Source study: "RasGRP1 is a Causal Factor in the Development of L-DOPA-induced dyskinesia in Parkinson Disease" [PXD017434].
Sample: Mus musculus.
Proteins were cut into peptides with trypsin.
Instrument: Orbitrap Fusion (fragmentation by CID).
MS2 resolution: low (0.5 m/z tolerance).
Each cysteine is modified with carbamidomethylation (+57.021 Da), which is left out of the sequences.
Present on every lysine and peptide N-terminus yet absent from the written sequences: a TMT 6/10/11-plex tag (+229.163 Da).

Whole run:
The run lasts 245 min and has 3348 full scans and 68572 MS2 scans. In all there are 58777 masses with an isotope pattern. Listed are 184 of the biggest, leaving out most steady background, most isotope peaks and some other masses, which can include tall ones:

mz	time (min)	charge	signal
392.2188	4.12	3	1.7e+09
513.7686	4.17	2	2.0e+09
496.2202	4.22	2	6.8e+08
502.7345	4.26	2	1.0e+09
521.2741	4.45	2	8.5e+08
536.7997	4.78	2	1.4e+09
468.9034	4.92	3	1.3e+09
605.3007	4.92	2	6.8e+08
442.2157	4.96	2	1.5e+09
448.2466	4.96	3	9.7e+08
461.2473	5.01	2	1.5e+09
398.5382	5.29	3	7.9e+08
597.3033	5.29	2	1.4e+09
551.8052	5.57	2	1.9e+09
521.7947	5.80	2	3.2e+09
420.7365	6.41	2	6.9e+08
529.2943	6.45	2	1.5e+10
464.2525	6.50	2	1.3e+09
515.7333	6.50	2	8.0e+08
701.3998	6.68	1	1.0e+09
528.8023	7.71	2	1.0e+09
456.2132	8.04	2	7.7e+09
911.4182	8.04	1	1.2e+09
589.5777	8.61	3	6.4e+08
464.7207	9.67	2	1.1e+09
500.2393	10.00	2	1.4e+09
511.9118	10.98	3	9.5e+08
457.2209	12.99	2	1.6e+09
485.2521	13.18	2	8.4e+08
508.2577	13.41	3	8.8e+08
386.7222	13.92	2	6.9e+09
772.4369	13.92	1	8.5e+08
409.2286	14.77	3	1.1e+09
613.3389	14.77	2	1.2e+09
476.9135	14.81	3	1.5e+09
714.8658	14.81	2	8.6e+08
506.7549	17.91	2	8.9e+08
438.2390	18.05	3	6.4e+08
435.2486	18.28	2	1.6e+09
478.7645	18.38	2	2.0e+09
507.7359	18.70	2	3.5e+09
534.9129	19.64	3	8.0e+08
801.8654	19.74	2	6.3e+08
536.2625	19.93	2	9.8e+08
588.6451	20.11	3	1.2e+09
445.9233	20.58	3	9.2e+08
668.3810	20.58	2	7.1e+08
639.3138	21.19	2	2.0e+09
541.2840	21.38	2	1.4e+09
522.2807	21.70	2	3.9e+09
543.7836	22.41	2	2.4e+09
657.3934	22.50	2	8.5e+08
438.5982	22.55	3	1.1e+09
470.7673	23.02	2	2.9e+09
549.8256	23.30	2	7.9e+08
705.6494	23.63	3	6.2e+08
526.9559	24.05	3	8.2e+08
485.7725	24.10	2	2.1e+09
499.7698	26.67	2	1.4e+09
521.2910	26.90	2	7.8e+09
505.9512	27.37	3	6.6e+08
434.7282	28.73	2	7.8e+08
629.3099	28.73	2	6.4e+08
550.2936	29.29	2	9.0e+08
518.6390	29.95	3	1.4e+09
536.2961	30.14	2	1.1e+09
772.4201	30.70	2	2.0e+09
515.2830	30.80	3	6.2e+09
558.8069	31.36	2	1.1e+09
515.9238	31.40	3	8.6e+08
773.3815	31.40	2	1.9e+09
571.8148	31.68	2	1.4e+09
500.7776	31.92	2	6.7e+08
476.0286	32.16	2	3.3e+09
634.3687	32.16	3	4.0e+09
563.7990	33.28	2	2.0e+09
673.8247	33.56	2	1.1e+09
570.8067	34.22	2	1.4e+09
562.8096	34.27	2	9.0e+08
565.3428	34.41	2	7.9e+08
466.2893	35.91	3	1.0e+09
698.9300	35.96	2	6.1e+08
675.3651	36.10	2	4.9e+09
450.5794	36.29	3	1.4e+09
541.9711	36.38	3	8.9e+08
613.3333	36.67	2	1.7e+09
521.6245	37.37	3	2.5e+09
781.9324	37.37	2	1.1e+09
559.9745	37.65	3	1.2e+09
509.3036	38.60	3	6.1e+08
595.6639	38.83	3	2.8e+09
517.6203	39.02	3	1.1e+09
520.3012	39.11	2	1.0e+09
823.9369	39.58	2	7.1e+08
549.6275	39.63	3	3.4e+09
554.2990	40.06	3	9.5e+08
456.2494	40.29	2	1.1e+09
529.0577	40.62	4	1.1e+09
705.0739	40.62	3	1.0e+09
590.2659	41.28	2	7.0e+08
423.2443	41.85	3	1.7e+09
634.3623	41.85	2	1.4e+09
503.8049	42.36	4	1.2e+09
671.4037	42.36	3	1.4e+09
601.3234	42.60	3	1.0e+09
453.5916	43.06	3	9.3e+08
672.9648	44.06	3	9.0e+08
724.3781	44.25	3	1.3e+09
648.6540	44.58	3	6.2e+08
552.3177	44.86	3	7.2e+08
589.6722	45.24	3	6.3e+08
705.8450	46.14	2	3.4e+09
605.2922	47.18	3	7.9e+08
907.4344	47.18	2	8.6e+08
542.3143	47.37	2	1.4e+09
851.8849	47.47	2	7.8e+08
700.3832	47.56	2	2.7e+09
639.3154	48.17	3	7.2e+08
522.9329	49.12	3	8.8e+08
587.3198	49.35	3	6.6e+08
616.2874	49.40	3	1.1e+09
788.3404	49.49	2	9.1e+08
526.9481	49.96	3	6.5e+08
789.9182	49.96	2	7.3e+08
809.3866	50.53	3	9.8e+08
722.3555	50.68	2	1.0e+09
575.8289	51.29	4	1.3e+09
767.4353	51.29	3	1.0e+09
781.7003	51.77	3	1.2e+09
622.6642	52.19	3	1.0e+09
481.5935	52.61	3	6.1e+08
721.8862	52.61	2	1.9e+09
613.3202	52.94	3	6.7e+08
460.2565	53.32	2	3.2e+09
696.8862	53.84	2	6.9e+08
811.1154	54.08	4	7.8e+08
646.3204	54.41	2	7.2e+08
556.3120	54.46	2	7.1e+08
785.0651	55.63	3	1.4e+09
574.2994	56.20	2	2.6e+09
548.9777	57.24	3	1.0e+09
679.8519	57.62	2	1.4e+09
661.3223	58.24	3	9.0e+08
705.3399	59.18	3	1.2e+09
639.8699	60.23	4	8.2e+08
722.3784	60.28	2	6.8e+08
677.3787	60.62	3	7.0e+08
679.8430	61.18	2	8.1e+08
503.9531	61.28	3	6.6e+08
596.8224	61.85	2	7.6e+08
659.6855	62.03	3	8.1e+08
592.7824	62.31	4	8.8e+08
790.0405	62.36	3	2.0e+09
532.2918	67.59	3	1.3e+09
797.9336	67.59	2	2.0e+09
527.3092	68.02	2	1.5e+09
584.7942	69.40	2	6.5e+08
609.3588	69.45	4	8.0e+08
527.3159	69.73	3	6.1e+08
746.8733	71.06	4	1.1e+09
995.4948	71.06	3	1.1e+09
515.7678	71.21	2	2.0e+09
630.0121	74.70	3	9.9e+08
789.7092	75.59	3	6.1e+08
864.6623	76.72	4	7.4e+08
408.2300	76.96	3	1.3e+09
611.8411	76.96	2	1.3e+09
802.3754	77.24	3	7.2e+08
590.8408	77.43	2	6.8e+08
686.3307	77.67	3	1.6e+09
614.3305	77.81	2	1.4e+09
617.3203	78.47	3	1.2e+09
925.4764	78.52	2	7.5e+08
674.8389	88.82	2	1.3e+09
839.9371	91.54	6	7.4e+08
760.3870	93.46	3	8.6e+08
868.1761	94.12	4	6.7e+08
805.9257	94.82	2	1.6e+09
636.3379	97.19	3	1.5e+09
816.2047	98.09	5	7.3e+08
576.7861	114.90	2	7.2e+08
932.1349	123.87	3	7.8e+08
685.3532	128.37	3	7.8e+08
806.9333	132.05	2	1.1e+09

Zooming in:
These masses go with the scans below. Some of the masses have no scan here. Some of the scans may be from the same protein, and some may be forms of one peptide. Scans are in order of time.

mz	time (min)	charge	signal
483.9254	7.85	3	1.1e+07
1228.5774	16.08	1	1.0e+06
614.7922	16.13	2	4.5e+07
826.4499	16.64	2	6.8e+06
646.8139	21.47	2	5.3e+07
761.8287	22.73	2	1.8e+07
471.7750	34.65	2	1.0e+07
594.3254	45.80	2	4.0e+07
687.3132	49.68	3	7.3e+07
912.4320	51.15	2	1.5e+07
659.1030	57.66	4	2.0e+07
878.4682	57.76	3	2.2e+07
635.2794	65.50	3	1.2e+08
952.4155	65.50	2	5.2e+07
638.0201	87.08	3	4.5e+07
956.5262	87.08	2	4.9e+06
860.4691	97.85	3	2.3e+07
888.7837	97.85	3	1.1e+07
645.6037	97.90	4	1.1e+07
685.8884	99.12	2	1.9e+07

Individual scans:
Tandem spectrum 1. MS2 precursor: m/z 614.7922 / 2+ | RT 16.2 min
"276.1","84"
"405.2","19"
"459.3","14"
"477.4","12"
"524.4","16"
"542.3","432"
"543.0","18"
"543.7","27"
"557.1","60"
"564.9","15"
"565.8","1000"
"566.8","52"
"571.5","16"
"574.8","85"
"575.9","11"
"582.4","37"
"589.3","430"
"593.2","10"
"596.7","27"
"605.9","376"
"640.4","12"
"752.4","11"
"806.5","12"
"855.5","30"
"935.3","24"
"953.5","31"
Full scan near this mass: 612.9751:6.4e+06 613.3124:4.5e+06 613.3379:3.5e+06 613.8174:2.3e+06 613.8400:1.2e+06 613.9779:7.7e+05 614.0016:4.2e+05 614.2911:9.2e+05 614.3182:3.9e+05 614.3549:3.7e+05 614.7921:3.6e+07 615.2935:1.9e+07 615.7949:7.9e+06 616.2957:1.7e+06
What it could be: {"TQT[Phospho]PSETR": "confident"}
Source protein: Protein piccolo (Pclo, Q9QYX7)
Peak identities: [(565.8, "precursor-H3PO4++"), (542.3, "b3-H3PO4+"), (589.3, "y5+"), (605.9, "precursor-H2O++"), (276.1, "y2+"), (953.5, "b6+"), (855.5, "b6-H3PO4+"), (935.3, "b6-H2O+")]

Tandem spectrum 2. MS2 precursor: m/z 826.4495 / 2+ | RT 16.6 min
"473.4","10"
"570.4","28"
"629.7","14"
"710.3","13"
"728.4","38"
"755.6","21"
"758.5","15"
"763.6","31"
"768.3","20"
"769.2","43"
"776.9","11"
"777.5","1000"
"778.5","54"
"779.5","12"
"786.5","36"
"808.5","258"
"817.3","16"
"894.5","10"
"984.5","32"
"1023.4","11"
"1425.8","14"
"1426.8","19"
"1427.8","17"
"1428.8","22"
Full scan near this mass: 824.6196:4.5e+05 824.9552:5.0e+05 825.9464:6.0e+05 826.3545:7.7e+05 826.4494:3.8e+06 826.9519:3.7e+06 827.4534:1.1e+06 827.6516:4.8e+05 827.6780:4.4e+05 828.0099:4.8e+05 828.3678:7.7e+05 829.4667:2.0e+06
What it could be: {"TRT[Phospho]PEERPK": "leaning", "T[Phospho]RTPEERPK": "doubtful"}
The doubt is over which residue is modified.
Source protein: Amyloid-beta A4 precursor protein-binding family A member 2 (Apba2, P98084)
Peak identities, assuming the first: [(777.5, "precursor-H3PO4++"), (984.5, "y6+"), (570.4, "b3-H3PO4+"), (473.4, "y2+"), (894.5, "b5+")]

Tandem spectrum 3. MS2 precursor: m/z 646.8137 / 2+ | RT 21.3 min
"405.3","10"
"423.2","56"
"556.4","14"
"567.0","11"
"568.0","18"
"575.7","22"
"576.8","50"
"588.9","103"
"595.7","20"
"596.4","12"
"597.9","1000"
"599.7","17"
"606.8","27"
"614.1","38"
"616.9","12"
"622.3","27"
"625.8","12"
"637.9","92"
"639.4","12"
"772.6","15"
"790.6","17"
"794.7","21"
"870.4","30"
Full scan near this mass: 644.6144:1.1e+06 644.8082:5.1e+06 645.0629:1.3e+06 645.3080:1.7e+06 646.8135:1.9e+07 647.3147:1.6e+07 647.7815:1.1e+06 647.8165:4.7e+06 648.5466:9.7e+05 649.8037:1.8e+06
What it could be: {"S[Phospho]RTTDTFR": "tentative", "SRT[Phospho]TDTFR": "doubtful"}
The doubt is over which residue is modified.
Source protein: Protein piccolo (Pclo, Q9QYX7)
Peak identities, assuming the first: [(597.9, "precursor-H3PO4++"), (637.9, "precursor-H2O++"), (423.2, "y3+"), (870.4, "b5+"), (622.3, "y5-NH3+"), (556.4, "b3-H3PO4+")]

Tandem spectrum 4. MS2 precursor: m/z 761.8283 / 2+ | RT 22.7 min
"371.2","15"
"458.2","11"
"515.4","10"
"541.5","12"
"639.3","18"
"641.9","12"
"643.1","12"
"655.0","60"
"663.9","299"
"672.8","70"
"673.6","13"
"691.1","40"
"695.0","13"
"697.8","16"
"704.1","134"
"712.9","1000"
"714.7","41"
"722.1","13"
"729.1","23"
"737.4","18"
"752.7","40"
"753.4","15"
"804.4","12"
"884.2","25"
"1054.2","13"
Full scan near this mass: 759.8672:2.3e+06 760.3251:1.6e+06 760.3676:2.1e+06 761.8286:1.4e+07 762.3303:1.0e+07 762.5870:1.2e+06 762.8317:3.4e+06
What it could be: {"ESS[Phospho]RDTS[Phospho]PVR": "doubtful", "ES[Phospho]SRDTS[Phospho]PVR": "doubtful", "ESS[Phospho]RDT[Phospho]SPVR": "doubtful", "ES[Phospho]SRDT[Phospho]SPVR": "doubtful"}
The doubt is over which residue is modified.
Source protein: CLIP-associating protein 2 (Clasp2, Q8BRT1)
Peak identities, assuming the first: [(712.9, "precursor-H3PO4++"), (752.7, "precursor-H2O++"), (884.2, "b5+")]

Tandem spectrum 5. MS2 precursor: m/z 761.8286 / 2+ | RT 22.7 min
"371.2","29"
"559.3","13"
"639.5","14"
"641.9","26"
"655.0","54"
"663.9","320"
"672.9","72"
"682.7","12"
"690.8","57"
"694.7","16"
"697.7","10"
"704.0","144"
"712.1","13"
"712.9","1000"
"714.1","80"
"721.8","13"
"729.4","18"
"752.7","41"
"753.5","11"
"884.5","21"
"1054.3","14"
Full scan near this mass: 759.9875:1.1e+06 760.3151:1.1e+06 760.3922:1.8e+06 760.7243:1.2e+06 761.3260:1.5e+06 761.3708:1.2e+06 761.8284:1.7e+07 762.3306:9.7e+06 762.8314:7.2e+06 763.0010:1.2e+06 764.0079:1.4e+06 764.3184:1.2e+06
What it could be: {"ES[Phospho]SRDTS[Phospho]PVR": "doubtful", "ESS[Phospho]RDTS[Phospho]PVR": "doubtful"}
The doubt is over which residue is modified.
Source protein: CLIP-associating protein 2 (Clasp2, Q8BRT1), if the peptide is right
Peak identities, assuming the first: [(712.9, "precursor-H3PO4++"), (371.2, "y3+"), (884.5, "b5+")]

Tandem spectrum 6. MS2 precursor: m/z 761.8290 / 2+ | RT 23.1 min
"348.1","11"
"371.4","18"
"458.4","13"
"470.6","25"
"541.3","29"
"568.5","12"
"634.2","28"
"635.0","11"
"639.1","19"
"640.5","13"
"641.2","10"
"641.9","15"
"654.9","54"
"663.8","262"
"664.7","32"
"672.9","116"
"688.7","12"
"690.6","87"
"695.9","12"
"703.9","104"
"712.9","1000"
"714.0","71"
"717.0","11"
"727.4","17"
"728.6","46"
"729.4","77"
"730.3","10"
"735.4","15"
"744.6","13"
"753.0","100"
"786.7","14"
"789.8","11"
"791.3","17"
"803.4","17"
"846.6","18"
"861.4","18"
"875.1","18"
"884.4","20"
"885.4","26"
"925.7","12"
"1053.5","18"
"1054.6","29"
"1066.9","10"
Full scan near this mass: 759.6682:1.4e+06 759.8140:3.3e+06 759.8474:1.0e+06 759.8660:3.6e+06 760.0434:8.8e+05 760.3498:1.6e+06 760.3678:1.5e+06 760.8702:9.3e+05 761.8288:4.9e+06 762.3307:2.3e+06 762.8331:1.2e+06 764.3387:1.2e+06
What it could be: {"ES[Phospho]SRDTS[Phospho]PVR": "doubtful", "ESS[Phospho]RDTS[Phospho]PVR": "doubtful", "ES[Phospho]SRDT[Phospho]SPVR": "doubtful", "ESS[Phospho]RDT[Phospho]SPVR": "doubtful"}
The doubt is over which residue is modified.
Source protein: CLIP-associating protein 2 (Clasp2, Q8BRT1)
Peak identities, assuming the first: [(712.9, "precursor-H3PO4++"), (753.0, "precursor-H2O++"), (541.3, "y5-H3PO4+"), (1054.6, "b7-H3PO4+"), (884.4, "b5+")]

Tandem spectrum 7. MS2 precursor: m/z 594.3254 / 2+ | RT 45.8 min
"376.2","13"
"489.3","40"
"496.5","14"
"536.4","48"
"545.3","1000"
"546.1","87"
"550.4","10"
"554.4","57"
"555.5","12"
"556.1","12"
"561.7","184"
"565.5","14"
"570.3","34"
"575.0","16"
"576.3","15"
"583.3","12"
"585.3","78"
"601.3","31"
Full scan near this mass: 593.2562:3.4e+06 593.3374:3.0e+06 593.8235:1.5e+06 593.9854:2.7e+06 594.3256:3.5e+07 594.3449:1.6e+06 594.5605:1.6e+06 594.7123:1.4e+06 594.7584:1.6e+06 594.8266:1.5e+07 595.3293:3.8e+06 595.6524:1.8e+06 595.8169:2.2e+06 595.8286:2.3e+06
What it could be: {"GS[Phospho]TGSLK": "tentative", "GST[Phospho]GSLK": "doubtful"}
The doubt is over which residue is modified.
Source protein: Calmodulin-regulated spectrin-associated protein 3 (Camsap3, Q80VC9)
Peak identities, assuming the first: [(545.3, "precursor-H3PO4++"), (585.3, "precursor-H2O++"), (489.3, "y2+"), (601.3, "b5-H3PO4+")]

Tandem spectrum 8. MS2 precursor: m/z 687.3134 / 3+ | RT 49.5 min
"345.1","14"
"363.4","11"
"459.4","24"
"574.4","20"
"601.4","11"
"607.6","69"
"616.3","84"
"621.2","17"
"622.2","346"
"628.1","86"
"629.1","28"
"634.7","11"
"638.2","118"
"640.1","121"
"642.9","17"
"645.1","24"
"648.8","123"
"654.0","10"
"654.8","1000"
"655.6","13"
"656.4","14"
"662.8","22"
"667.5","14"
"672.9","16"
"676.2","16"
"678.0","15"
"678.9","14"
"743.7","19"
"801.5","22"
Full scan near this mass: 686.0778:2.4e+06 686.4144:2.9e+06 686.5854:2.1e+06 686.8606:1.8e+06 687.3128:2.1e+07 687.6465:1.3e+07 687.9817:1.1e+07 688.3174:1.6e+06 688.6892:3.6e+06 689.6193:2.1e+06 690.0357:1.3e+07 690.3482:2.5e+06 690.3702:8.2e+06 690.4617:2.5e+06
What it could be: {"KS[Phospho]S[Phospho]TSFDDDAGRR": "doubtful", "KS[Phospho]STS[Phospho]FDDDAGRR": "doubtful", "KSST[Phospho]S[Phospho]FDDDAGRR": "doubtful", "KS[Phospho]ST[Phospho]SFDDDAGRR": "doubtful"}
The doubt is over which residue is modified.
Source protein: Protein piccolo (Pclo, Q9QYX7), if the peptide is right
Peak identities, assuming the first: [(654.8, "precursor-H3PO4+++"), (801.5, "b9++"), (574.4, "y5+")]

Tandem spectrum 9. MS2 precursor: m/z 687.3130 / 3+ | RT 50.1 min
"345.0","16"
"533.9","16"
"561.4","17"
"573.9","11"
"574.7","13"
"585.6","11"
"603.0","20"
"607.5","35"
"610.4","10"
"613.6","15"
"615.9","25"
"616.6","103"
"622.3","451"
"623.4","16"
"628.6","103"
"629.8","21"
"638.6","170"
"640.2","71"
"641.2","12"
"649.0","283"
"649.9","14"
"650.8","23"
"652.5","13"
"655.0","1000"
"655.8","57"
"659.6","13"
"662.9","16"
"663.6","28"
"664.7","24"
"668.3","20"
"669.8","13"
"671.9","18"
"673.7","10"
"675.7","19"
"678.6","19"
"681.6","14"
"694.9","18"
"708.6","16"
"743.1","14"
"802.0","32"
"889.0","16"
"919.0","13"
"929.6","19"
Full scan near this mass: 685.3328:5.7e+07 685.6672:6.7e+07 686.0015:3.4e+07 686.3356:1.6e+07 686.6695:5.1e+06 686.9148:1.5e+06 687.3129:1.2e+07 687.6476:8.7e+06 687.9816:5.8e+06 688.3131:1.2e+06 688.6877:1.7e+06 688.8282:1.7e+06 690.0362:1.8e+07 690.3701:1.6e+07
What it could be: {"KSS[Phospho]TS[Phospho]FDDDAGRR": "doubtful", "KSS[Phospho]T[Phospho]SFDDDAGRR": "doubtful", "KS[Phospho]STS[Phospho]FDDDAGRR": "doubtful", "KS[Phospho]ST[Phospho]SFDDDAGRR": "doubtful"}
The doubt is over which residue is modified.
Source protein: Protein piccolo (Pclo, Q9QYX7)
Peak identities, assuming the first: [(655.0, "precursor-H3PO4+++"), (628.6, "b6++")]

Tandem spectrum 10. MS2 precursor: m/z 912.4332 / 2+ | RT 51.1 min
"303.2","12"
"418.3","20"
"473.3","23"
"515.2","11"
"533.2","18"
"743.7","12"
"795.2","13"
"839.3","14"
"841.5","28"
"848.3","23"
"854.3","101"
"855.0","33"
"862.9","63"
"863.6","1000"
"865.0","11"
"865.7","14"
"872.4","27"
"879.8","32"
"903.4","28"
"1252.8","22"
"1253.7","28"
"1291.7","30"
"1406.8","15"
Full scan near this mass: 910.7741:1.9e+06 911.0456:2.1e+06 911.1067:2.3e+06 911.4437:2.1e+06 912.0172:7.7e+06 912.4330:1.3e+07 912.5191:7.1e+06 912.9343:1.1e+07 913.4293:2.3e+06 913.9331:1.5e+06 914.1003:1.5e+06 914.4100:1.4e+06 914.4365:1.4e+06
What it could be: {"KSS[Phospho]TSFDDDAGR": "tentative", "KS[Phospho]STSFDDDAGR": "doubtful", "KSSTS[Phospho]FDDDAGR": "doubtful"}
The doubt is over which residue is modified.
Source protein: Protein piccolo (Pclo, Q9QYX7)
Peak identities, assuming the first: [(863.6, "precursor-H3PO4++"), (1291.7, "b7+"), (903.4, "precursor-H2O++"), (841.5, "b3+"), (418.3, "y4+"), (533.2, "y5+"), (303.2, "y3+"), (743.7, "b3-H3PO4+"), (515.2, "y5-H2O+")]

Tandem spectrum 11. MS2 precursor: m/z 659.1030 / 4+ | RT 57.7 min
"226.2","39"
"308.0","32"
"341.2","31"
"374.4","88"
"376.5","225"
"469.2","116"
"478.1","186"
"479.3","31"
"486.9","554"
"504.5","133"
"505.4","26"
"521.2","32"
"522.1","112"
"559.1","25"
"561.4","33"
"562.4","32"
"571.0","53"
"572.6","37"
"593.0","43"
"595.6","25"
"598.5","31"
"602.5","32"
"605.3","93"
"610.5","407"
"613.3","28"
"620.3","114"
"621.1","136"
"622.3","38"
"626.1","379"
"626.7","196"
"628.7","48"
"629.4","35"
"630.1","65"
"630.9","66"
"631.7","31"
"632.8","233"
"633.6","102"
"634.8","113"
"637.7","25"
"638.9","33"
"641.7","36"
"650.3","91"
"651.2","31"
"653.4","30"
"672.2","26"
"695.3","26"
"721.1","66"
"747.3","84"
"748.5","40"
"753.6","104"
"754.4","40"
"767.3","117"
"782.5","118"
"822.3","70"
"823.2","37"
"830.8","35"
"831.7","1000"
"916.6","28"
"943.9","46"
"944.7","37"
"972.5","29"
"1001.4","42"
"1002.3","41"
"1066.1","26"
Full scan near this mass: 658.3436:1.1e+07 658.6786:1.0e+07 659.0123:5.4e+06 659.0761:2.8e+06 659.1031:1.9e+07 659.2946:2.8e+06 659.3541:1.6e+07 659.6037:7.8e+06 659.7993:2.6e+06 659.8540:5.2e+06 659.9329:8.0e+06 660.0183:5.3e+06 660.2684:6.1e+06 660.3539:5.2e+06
What it could be: {"TQPQKVS[Phospho]PEQPQDQQK": "fairly confident", "T[Phospho]QPQKVSPEQPQDQQK": "doubtful"}
The doubt is over which residue is modified.
Source protein: Protein piccolo (Pclo, Q9QYX7)
Peak identities, assuming the first: [(831.7, "b10++"), (486.9, "y6++"), (376.5, "y1+"), (504.5, "y2+"), (782.5, "b10-H3PO4++"), (767.3, "b9++"), (634.8, "precursor-H3PO4++++"), (374.4, "y4++"), (747.3, "y10++ or y4+"), (505.4, "y2+ isotope")]

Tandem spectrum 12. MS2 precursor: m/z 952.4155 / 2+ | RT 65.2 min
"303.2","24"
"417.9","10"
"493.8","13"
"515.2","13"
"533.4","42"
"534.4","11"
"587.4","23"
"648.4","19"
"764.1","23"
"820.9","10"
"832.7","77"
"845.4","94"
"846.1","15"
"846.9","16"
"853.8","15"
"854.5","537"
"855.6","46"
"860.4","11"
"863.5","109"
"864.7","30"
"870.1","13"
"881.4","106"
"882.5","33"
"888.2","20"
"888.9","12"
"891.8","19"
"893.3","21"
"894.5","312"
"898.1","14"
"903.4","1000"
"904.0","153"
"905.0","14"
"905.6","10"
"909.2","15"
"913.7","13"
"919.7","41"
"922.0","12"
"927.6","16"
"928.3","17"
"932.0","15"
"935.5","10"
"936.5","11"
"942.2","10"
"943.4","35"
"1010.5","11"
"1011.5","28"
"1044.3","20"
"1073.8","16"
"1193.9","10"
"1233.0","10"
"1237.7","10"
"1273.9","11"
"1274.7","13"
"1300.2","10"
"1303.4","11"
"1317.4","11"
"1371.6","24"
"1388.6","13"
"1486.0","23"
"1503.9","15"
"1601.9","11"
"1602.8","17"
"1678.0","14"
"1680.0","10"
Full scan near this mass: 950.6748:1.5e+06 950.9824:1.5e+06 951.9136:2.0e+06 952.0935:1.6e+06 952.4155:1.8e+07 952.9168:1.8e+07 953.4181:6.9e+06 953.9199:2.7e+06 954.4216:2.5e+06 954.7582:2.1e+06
What it could be: {"KS[Phospho]ST[Phospho]SFDDDAGR": "doubtful", "KS[Phospho]S[Phospho]TSFDDDAGR": "doubtful", "KS[Phospho]STS[Phospho]FDDDAGR": "doubtful", "KSS[Phospho]TS[Phospho]FDDDAGR": "doubtful"}
The doubt is over which residue is modified.
Source protein: Protein piccolo (Pclo, Q9QYX7), if the peptide is right
Peak identities, assuming the first: [(903.4, "precursor-H3PO4++"), (533.4, "y5+"), (943.4, "precursor-H2O++"), (1011.5, "b5-H3PO4+"), (303.2, "y3+"), (1371.6, "b7+"), (587.4, "b1+"), (534.4, "y5+ isotope")]

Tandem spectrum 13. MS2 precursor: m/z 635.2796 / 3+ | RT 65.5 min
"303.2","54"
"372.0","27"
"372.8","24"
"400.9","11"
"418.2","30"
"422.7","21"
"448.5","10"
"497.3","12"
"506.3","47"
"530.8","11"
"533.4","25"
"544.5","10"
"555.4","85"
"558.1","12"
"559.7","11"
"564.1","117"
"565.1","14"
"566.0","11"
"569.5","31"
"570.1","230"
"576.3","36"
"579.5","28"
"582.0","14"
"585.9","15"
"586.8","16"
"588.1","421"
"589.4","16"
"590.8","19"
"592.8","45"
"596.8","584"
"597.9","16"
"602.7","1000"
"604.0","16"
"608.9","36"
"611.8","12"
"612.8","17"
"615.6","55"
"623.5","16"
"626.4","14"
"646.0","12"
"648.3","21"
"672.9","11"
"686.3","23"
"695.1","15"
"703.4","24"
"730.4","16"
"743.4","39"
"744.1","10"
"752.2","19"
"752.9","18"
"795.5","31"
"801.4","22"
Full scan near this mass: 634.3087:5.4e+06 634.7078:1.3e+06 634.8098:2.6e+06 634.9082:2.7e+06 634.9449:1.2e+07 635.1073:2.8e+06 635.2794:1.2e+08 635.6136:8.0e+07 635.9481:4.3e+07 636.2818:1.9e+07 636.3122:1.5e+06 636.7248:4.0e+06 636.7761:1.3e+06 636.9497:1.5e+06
What it could be: {"KSS[Phospho]TS[Phospho]FDDDAGR": "tentative", "KS[Phospho]STS[Phospho]FDDDAGR": "doubtful", "KSST[Phospho]S[Phospho]FDDDAGR": "doubtful"}
The doubt is over which residue is modified.
Source protein: Protein piccolo (Pclo, Q9QYX7)
Peak identities, assuming the first: [(602.7, "precursor-H3PO4+++"), (555.4, "b5++"), (615.6, "y10++"), (303.2, "y3+"), (506.3, "b5-H3PO4++"), (743.4, "b3-H3PO4+"), (418.2, "y4+"), (533.4, "y5+"), (686.3, "b7++"), (801.4, "b9++"), (422.7, "b4-H3PO4++"), (648.3, "y6+")]

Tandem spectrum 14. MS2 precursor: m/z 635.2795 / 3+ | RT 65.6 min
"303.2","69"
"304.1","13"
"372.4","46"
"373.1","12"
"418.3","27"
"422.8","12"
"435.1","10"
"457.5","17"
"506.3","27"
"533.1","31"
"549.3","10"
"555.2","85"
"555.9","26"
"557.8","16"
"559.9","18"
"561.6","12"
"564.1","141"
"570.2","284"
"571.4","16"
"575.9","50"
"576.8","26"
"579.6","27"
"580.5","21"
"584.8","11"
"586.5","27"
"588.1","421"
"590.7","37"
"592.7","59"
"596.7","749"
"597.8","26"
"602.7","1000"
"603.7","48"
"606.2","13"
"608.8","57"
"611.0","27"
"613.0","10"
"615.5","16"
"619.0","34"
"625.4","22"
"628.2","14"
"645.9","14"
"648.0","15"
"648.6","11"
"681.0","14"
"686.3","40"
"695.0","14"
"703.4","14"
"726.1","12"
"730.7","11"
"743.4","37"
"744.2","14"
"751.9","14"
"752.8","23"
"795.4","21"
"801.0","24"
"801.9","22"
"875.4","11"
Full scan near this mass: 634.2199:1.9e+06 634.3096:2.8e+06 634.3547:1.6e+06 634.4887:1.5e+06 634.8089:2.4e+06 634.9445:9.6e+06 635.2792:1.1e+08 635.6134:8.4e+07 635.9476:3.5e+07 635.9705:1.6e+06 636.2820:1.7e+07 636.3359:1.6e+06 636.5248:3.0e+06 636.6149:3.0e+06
What it could be: {"KSS[Phospho]TS[Phospho]FDDDAGR": "tentative", "KS[Phospho]STS[Phospho]FDDDAGR": "doubtful"}
The doubt is over which residue is modified.
Source protein: Protein piccolo (Pclo, Q9QYX7)
Peak identities, assuming the first: [(602.7, "precursor-H3PO4+++"), (555.2, "b5++"), (303.2, "y3+"), (372.4, "b3-H3PO4++"), (686.3, "b7++"), (743.4, "b3-H3PO4+"), (533.1, "y5+"), (506.3, "b5-H3PO4++"), (418.3, "y4+"), (795.4, "y7+"), (744.2, "b3-H3PO4+ isotope")]

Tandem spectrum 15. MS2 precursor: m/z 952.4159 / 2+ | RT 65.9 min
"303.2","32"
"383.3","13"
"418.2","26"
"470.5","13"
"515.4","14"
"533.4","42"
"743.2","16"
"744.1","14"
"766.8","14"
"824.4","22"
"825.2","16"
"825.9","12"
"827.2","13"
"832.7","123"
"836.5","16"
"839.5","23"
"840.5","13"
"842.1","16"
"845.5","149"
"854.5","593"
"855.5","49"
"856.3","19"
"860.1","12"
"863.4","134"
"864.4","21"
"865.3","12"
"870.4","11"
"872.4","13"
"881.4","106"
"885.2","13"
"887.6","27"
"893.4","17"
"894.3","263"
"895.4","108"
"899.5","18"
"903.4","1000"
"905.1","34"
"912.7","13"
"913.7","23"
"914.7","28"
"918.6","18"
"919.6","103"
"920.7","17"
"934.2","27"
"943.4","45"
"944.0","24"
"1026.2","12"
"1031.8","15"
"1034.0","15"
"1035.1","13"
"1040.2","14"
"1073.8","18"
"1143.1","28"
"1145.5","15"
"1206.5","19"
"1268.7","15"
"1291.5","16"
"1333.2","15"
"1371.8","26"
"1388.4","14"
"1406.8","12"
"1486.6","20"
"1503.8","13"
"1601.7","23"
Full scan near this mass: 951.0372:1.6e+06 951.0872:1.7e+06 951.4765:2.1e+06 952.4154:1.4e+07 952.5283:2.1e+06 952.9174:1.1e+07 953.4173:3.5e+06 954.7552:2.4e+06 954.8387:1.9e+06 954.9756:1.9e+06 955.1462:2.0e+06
What it could be: {"KS[Phospho]STS[Phospho]FDDDAGR": "doubtful", "KSS[Phospho]TS[Phospho]FDDDAGR": "doubtful", "KSST[Phospho]S[Phospho]FDDDAGR": "doubtful", "KS[Phospho]ST[Phospho]SFDDDAGR": "doubtful"}
The doubt is over which residue is modified.
Source protein: Protein piccolo (Pclo, Q9QYX7)
Peak identities, assuming the first: [(903.4, "precursor-H3PO4++"), (943.4, "precursor-H2O++"), (533.4, "y5+"), (303.2, "y3+"), (914.7, "a4+"), (418.2, "y4+"), (1371.8, "b7+"), (1601.7, "b9+"), (824.4, "b3-NH3+")]

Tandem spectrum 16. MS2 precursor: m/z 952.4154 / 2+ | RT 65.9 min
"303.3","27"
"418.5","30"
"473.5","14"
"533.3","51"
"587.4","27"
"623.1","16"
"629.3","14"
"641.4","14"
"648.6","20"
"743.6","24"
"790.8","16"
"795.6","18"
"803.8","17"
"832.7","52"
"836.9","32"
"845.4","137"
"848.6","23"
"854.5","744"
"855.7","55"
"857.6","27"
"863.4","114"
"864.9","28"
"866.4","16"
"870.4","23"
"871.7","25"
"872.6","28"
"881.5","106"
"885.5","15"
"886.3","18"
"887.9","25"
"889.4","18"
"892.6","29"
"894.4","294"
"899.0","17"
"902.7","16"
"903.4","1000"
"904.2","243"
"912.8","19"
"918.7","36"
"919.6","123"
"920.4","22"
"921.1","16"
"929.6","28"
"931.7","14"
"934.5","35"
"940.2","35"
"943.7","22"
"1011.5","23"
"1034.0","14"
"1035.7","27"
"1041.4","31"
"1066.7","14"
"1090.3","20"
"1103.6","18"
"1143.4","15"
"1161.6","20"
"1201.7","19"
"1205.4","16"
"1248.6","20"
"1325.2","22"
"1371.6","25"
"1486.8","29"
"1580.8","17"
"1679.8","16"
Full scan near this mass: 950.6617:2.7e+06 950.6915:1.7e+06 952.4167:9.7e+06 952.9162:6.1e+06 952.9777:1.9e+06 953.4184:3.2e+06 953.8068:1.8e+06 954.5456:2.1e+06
What it could be: {"KSST[Phospho]S[Phospho]FDDDAGR": "doubtful", "KS[Phospho]STS[Phospho]FDDDAGR": "doubtful", "KSS[Phospho]TS[Phospho]FDDDAGR": "doubtful", "KS[Phospho]S[Phospho]TSFDDDAGR": "doubtful"}
The doubt is over which residue is modified.
Source protein: Protein piccolo (Pclo, Q9QYX7)
Peak identities, assuming the first: [(903.4, "precursor-H3PO4++"), (533.3, "y5+"), (836.9, "b10++"), (418.5, "y4+"), (1486.8, "b8+"), (587.4, "b1+"), (303.3, "y3+"), (1371.6, "b7+"), (743.6, "b3-H2O+"), (1011.5, "b5-H3PO4+"), (943.7, "precursor-H2O++")]

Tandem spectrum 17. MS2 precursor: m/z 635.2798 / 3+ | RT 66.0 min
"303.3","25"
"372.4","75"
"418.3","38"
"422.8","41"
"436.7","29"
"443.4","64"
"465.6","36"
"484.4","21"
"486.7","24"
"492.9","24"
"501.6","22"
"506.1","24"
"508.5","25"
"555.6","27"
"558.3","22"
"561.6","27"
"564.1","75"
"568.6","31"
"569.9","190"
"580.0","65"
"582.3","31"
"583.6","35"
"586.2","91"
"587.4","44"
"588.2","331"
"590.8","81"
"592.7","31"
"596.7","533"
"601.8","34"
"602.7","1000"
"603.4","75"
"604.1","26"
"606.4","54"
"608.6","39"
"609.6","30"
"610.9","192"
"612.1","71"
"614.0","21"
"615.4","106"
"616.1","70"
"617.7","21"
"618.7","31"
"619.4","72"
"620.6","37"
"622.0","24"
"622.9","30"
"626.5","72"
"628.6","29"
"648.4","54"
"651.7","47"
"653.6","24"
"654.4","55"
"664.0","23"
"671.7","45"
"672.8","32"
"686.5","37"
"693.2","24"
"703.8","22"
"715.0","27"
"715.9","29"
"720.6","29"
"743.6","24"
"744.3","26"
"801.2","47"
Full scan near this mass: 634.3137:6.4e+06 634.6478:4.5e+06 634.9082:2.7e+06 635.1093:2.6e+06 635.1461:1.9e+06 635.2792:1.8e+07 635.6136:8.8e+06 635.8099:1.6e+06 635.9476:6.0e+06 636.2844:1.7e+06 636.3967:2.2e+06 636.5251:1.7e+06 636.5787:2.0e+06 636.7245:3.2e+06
What it could be: {"KSS[Phospho]TS[Phospho]FDDDAGR": "tentative", "KS[Phospho]STS[Phospho]FDDDAGR": "doubtful", "KSST[Phospho]S[Phospho]FDDDAGR": "doubtful", "KSS[Phospho]T[Phospho]SFDDDAGR": "doubtful"}
The doubt is over which residue is modified.
Source protein: Protein piccolo (Pclo, Q9QYX7)
Peak identities, assuming the first: [(602.7, "precursor-H3PO4+++"), (615.4, "y10++"), (303.3, "y3+")]

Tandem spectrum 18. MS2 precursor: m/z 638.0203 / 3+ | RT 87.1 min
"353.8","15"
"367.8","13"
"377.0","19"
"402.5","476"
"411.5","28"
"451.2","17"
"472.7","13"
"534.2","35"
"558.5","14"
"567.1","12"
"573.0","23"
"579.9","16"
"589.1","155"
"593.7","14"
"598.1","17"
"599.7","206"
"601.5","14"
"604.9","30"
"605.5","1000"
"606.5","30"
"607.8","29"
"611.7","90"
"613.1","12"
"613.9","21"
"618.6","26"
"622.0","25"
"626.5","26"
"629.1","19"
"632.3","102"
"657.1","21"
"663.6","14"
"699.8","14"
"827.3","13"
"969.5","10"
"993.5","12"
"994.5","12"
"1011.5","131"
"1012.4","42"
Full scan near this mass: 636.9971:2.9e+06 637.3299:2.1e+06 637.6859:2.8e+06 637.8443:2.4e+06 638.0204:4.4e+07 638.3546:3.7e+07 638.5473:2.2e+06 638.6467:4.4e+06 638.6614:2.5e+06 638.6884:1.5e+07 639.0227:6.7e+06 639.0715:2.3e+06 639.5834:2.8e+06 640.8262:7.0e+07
What it could be: {"KFS[Phospho]PSQVPVQTR": "fairly confident"}
Source protein: Calmodulin-regulated spectrin-associated protein 3 (Camsap3, Q80VC9)
Peak identities: [(605.5, "precursor-H3PO4+++"), (402.5, "b3-H3PO4++"), (1011.5, "y9+"), (632.3, "precursor-H2O+++"), (1012.4, "y9+ isotope")]

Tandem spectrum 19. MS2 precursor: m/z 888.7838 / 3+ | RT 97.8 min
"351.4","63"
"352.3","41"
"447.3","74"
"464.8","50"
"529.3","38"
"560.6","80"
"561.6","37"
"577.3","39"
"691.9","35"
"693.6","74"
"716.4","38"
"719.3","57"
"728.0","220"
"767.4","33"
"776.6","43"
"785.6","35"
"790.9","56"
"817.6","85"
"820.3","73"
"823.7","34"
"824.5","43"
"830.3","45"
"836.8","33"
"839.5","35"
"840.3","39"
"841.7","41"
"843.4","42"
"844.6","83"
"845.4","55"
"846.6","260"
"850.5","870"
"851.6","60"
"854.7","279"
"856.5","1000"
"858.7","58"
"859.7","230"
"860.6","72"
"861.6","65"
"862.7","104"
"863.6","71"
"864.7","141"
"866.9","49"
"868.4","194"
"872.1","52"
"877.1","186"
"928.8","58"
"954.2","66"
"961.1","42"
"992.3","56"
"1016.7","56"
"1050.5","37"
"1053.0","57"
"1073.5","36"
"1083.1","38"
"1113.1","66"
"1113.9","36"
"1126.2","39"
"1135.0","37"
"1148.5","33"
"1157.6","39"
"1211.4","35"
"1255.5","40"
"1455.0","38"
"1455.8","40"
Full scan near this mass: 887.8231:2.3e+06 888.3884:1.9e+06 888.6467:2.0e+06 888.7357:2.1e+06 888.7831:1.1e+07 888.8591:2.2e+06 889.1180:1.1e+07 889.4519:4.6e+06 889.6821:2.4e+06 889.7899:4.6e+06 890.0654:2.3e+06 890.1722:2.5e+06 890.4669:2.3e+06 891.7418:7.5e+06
What it could be: {"KDSFSQESSPSS[Phospho]PSDLAK": "leaning", "KDSFSQESSPSSPS[Phospho]DLAK": "doubtful"}
The doubt is over which residue is modified.
Source protein: Protein piccolo (Pclo, Q9QYX7)
Peak identities, assuming the first: [(856.5, "precursor-H3PO4+++"), (854.7, "b12-H3PO4++"), (859.7, "y6+"), (728.0, "b9++"), (864.7, "y14++"), (560.6, "y3+"), (447.3, "y2+"), (860.6, "y6+ isotope"), (776.6, "b10++"), (1455.0, "b9+"), (561.6, "y3+ isotope")]

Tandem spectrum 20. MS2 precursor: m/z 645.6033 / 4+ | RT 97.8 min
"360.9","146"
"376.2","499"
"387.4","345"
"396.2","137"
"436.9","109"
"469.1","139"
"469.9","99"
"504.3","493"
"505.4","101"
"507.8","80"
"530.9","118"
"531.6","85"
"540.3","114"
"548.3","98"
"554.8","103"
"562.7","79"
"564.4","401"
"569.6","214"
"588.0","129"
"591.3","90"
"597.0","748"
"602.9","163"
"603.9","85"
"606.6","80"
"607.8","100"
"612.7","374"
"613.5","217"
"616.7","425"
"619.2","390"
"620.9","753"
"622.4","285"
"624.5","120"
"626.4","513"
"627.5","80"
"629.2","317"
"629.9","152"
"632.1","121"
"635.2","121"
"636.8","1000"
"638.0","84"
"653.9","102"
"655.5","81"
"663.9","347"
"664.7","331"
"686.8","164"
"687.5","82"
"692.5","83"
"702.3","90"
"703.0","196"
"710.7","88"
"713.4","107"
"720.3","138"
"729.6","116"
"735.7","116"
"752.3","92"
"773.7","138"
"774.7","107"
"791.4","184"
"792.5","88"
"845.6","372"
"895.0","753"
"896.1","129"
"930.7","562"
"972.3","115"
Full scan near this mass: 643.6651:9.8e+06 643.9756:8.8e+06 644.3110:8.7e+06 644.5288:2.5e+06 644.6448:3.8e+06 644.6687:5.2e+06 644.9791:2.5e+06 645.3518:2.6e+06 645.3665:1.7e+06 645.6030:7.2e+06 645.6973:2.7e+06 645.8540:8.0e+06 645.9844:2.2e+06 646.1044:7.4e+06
What it could be: {"ET[Phospho]PSIEKTPPAVATDQK": "tentative", "ETPSIEKT[Phospho]PPAVATDQK": "tentative", "ETPS[Phospho]IEKTPPAVATDQK": "doubtful"}
The doubt is over which residue is modified.
Source protein: Protein piccolo (Pclo, Q9QYX7)
Peak identities, assuming the first: [(620.9, "precursor-H3PO4++++"), (895.0, "b12++"), (930.7, "b13++"), (376.2, "y1+"), (504.3, "y2+"), (619.2, "y3+"), (845.6, "b11++"), (663.9, "b8-H3PO4++"), (629.2, "y10++"), (791.4, "y5+"), (360.9, "y4++"), (720.3, "y4+"), (540.3, "b2+"), (505.4, "y2+ isotope"), (792.5, "y5+ isotope")]

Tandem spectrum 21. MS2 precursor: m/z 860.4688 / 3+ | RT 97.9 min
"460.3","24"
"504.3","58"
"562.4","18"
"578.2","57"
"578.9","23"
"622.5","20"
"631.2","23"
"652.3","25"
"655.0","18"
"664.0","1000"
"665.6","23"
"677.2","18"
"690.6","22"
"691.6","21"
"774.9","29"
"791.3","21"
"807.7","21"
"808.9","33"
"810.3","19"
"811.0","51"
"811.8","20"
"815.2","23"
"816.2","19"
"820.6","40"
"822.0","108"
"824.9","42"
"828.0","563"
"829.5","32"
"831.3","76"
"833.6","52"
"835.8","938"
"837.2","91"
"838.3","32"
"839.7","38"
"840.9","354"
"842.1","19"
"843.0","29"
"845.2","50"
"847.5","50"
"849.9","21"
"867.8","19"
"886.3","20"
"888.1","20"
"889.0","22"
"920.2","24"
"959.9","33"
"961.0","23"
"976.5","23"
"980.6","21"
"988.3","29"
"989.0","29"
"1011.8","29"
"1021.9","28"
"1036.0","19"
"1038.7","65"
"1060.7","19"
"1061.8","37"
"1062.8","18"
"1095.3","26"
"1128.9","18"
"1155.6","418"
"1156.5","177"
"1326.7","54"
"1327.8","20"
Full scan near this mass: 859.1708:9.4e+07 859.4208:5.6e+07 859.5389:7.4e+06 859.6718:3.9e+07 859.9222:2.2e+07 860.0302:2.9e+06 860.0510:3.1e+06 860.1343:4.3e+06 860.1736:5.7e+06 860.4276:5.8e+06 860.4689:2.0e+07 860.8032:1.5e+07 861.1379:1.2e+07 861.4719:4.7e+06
What it could be: {"ETPSIEKT[Phospho]PPAVATDQK": "fairly confident"}
Source protein: Protein piccolo (Pclo, Q9QYX7)
Peak identities: [(664.0, "b8-H3PO4++"), (828.0, "precursor-H3PO4+++"), (1155.6, "y9+"), (1156.5, "y9+ isotope"), (1038.7, "b15++"), (504.3, "y2+"), (1326.7, "b8-H3PO4+"), (847.5, "y11++"), (460.3, "b2+"), (791.3, "y5+"), (1327.8, "b8-H3PO4+ isotope")]

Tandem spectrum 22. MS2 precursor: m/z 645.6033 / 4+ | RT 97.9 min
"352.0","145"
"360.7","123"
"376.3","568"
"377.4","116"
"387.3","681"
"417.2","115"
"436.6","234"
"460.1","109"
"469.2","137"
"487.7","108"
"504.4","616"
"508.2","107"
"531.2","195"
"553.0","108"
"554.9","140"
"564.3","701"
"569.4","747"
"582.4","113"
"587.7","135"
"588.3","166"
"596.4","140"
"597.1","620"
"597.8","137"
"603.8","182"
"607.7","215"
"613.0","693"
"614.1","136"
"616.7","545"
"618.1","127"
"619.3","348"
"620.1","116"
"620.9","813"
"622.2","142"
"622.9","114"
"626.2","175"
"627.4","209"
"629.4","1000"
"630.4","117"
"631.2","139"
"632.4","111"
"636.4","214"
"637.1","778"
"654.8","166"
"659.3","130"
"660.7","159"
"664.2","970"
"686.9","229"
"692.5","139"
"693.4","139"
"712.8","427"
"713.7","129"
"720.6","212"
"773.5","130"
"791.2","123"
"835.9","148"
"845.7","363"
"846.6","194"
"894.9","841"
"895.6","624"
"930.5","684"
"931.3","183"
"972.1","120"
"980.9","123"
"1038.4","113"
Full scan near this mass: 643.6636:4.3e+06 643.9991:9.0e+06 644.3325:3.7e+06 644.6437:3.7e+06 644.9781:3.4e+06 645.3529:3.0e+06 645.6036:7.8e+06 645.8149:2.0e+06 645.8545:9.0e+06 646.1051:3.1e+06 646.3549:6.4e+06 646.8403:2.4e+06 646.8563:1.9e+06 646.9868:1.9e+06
What it could be: {"ETPSIEKT[Phospho]PPAVATDQK": "tentative", "ET[Phospho]PSIEKTPPAVATDQK": "doubtful", "ETPS[Phospho]IEKTPPAVATDQK": "doubtful"}
The doubt is over which residue is modified.
Source protein: Protein piccolo (Pclo, Q9QYX7)
Peak identities, assuming the first: [(664.2, "b8-H3PO4++"), (894.9, "b12++"), (930.5, "b13++"), (504.4, "y2+"), (376.3, "y1+"), (712.8, "b8++ or b9-H3PO4++"), (845.7, "b11++"), (619.3, "y3+"), (720.6, "y4+"), (773.5, "y5-H2O+"), (377.4, "y1+ isotope"), (620.1, "y3+ isotope")]

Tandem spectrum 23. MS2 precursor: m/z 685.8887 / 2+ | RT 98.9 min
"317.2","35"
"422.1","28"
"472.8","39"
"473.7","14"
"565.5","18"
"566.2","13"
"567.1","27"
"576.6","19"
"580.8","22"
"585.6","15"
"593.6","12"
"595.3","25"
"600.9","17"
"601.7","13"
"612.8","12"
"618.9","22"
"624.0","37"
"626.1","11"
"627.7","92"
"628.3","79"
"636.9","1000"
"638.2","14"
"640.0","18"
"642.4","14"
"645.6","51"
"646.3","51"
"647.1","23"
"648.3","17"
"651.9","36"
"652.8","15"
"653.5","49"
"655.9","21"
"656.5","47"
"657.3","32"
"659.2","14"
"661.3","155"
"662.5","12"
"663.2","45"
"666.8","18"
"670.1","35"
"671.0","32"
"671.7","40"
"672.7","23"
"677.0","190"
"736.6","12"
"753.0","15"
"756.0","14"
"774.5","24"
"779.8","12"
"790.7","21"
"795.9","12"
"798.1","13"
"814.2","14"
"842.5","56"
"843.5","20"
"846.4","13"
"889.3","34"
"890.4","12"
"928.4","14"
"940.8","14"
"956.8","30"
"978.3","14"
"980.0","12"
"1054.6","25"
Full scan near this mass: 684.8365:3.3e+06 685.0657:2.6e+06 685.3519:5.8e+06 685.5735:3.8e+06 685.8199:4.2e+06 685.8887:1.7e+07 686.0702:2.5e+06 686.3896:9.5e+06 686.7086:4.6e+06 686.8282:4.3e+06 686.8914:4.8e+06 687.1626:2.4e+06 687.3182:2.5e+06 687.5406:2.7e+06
What it could be: {"SPSTIS[Phospho]LK": "doubtful", "SPS[Phospho]TISLK": "doubtful", "SPST[Phospho]ISLK": "doubtful"}
The doubt is over which residue is modified.
Source protein: Protein piccolo (Pclo, Q9QYX7), if the peptide is right
Peak identities, assuming the first: [(636.9, "precursor-H3PO4++"), (677.0, "precursor-H2O++"), (656.5, "y3+"), (317.2, "b1+"), (956.8, "y7-H3PO4+"), (1054.6, "y7+")]

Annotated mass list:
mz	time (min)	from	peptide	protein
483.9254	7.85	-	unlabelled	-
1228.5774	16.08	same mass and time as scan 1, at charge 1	TQT[Phospho]PSETR	Pclo
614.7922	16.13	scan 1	TQT[Phospho]PSETR	Pclo
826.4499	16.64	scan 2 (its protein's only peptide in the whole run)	TRT[Phospho]PEERPK (site uncertain)	Apba2 (rests on one peptide)
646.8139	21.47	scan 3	S[Phospho]RTTDTFR (site uncertain)	Pclo
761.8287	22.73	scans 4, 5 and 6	ES[Phospho]SRDTS[Phospho]PVR (site uncertain)	Clasp2
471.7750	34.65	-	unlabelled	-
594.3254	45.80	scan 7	GS[Phospho]TGSLK (site uncertain)	Camsap3
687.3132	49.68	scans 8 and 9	KSS[Phospho]TS[Phospho]FDDDAGRR (site uncertain)	Pclo
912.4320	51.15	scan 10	KSS[Phospho]TSFDDDAGR (site uncertain)	Pclo
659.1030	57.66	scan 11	TQPQKVS[Phospho]PEQPQDQQK (site uncertain)	Pclo
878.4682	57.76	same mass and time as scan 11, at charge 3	TQPQKVS[Phospho]PEQPQDQQK (site uncertain)	Pclo
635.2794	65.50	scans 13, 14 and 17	KSS[Phospho]TS[Phospho]FDDDAGR (site uncertain)	Pclo
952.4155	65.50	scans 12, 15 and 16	KSST[Phospho]S[Phospho]FDDDAGR (site uncertain)	Pclo
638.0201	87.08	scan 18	KFS[Phospho]PSQVPVQTR	Camsap3
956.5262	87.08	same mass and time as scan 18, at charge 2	KFS[Phospho]PSQVPVQTR	Camsap3
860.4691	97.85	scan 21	ETPSIEKT[Phospho]PPAVATDQK	Pclo
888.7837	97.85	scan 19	KDSFSQESSPSS[Phospho]PSDLAK (site uncertain)	Pclo
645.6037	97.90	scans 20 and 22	ETPSIEKT[Phospho]PPAVATDQK (site uncertain)	Pclo
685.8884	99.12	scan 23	SPSTIS[Phospho]LK (only a guess)	Pclo, if the peptide is right

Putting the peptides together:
- Scans 1, 3, 9, 10, 11, 13, 14, 15, 16, 17, 19, 20, 21 and 22: 7 peptides of Protein piccolo (Pclo, Q9QYX7). These scans cover residues 110-117, 1113-1129, 1330-1347, 1372-1395 and 1549-1561 of its 5068 residues. Scans 8, 12 and 23 may belong here too.
- Scans 7 and 18: 2 peptides of Calmodulin-regulated spectrin-associated protein 3 (Camsap3, Q80VC9). These scans cover residues 372-378 and 810-821 of its 1252 residues.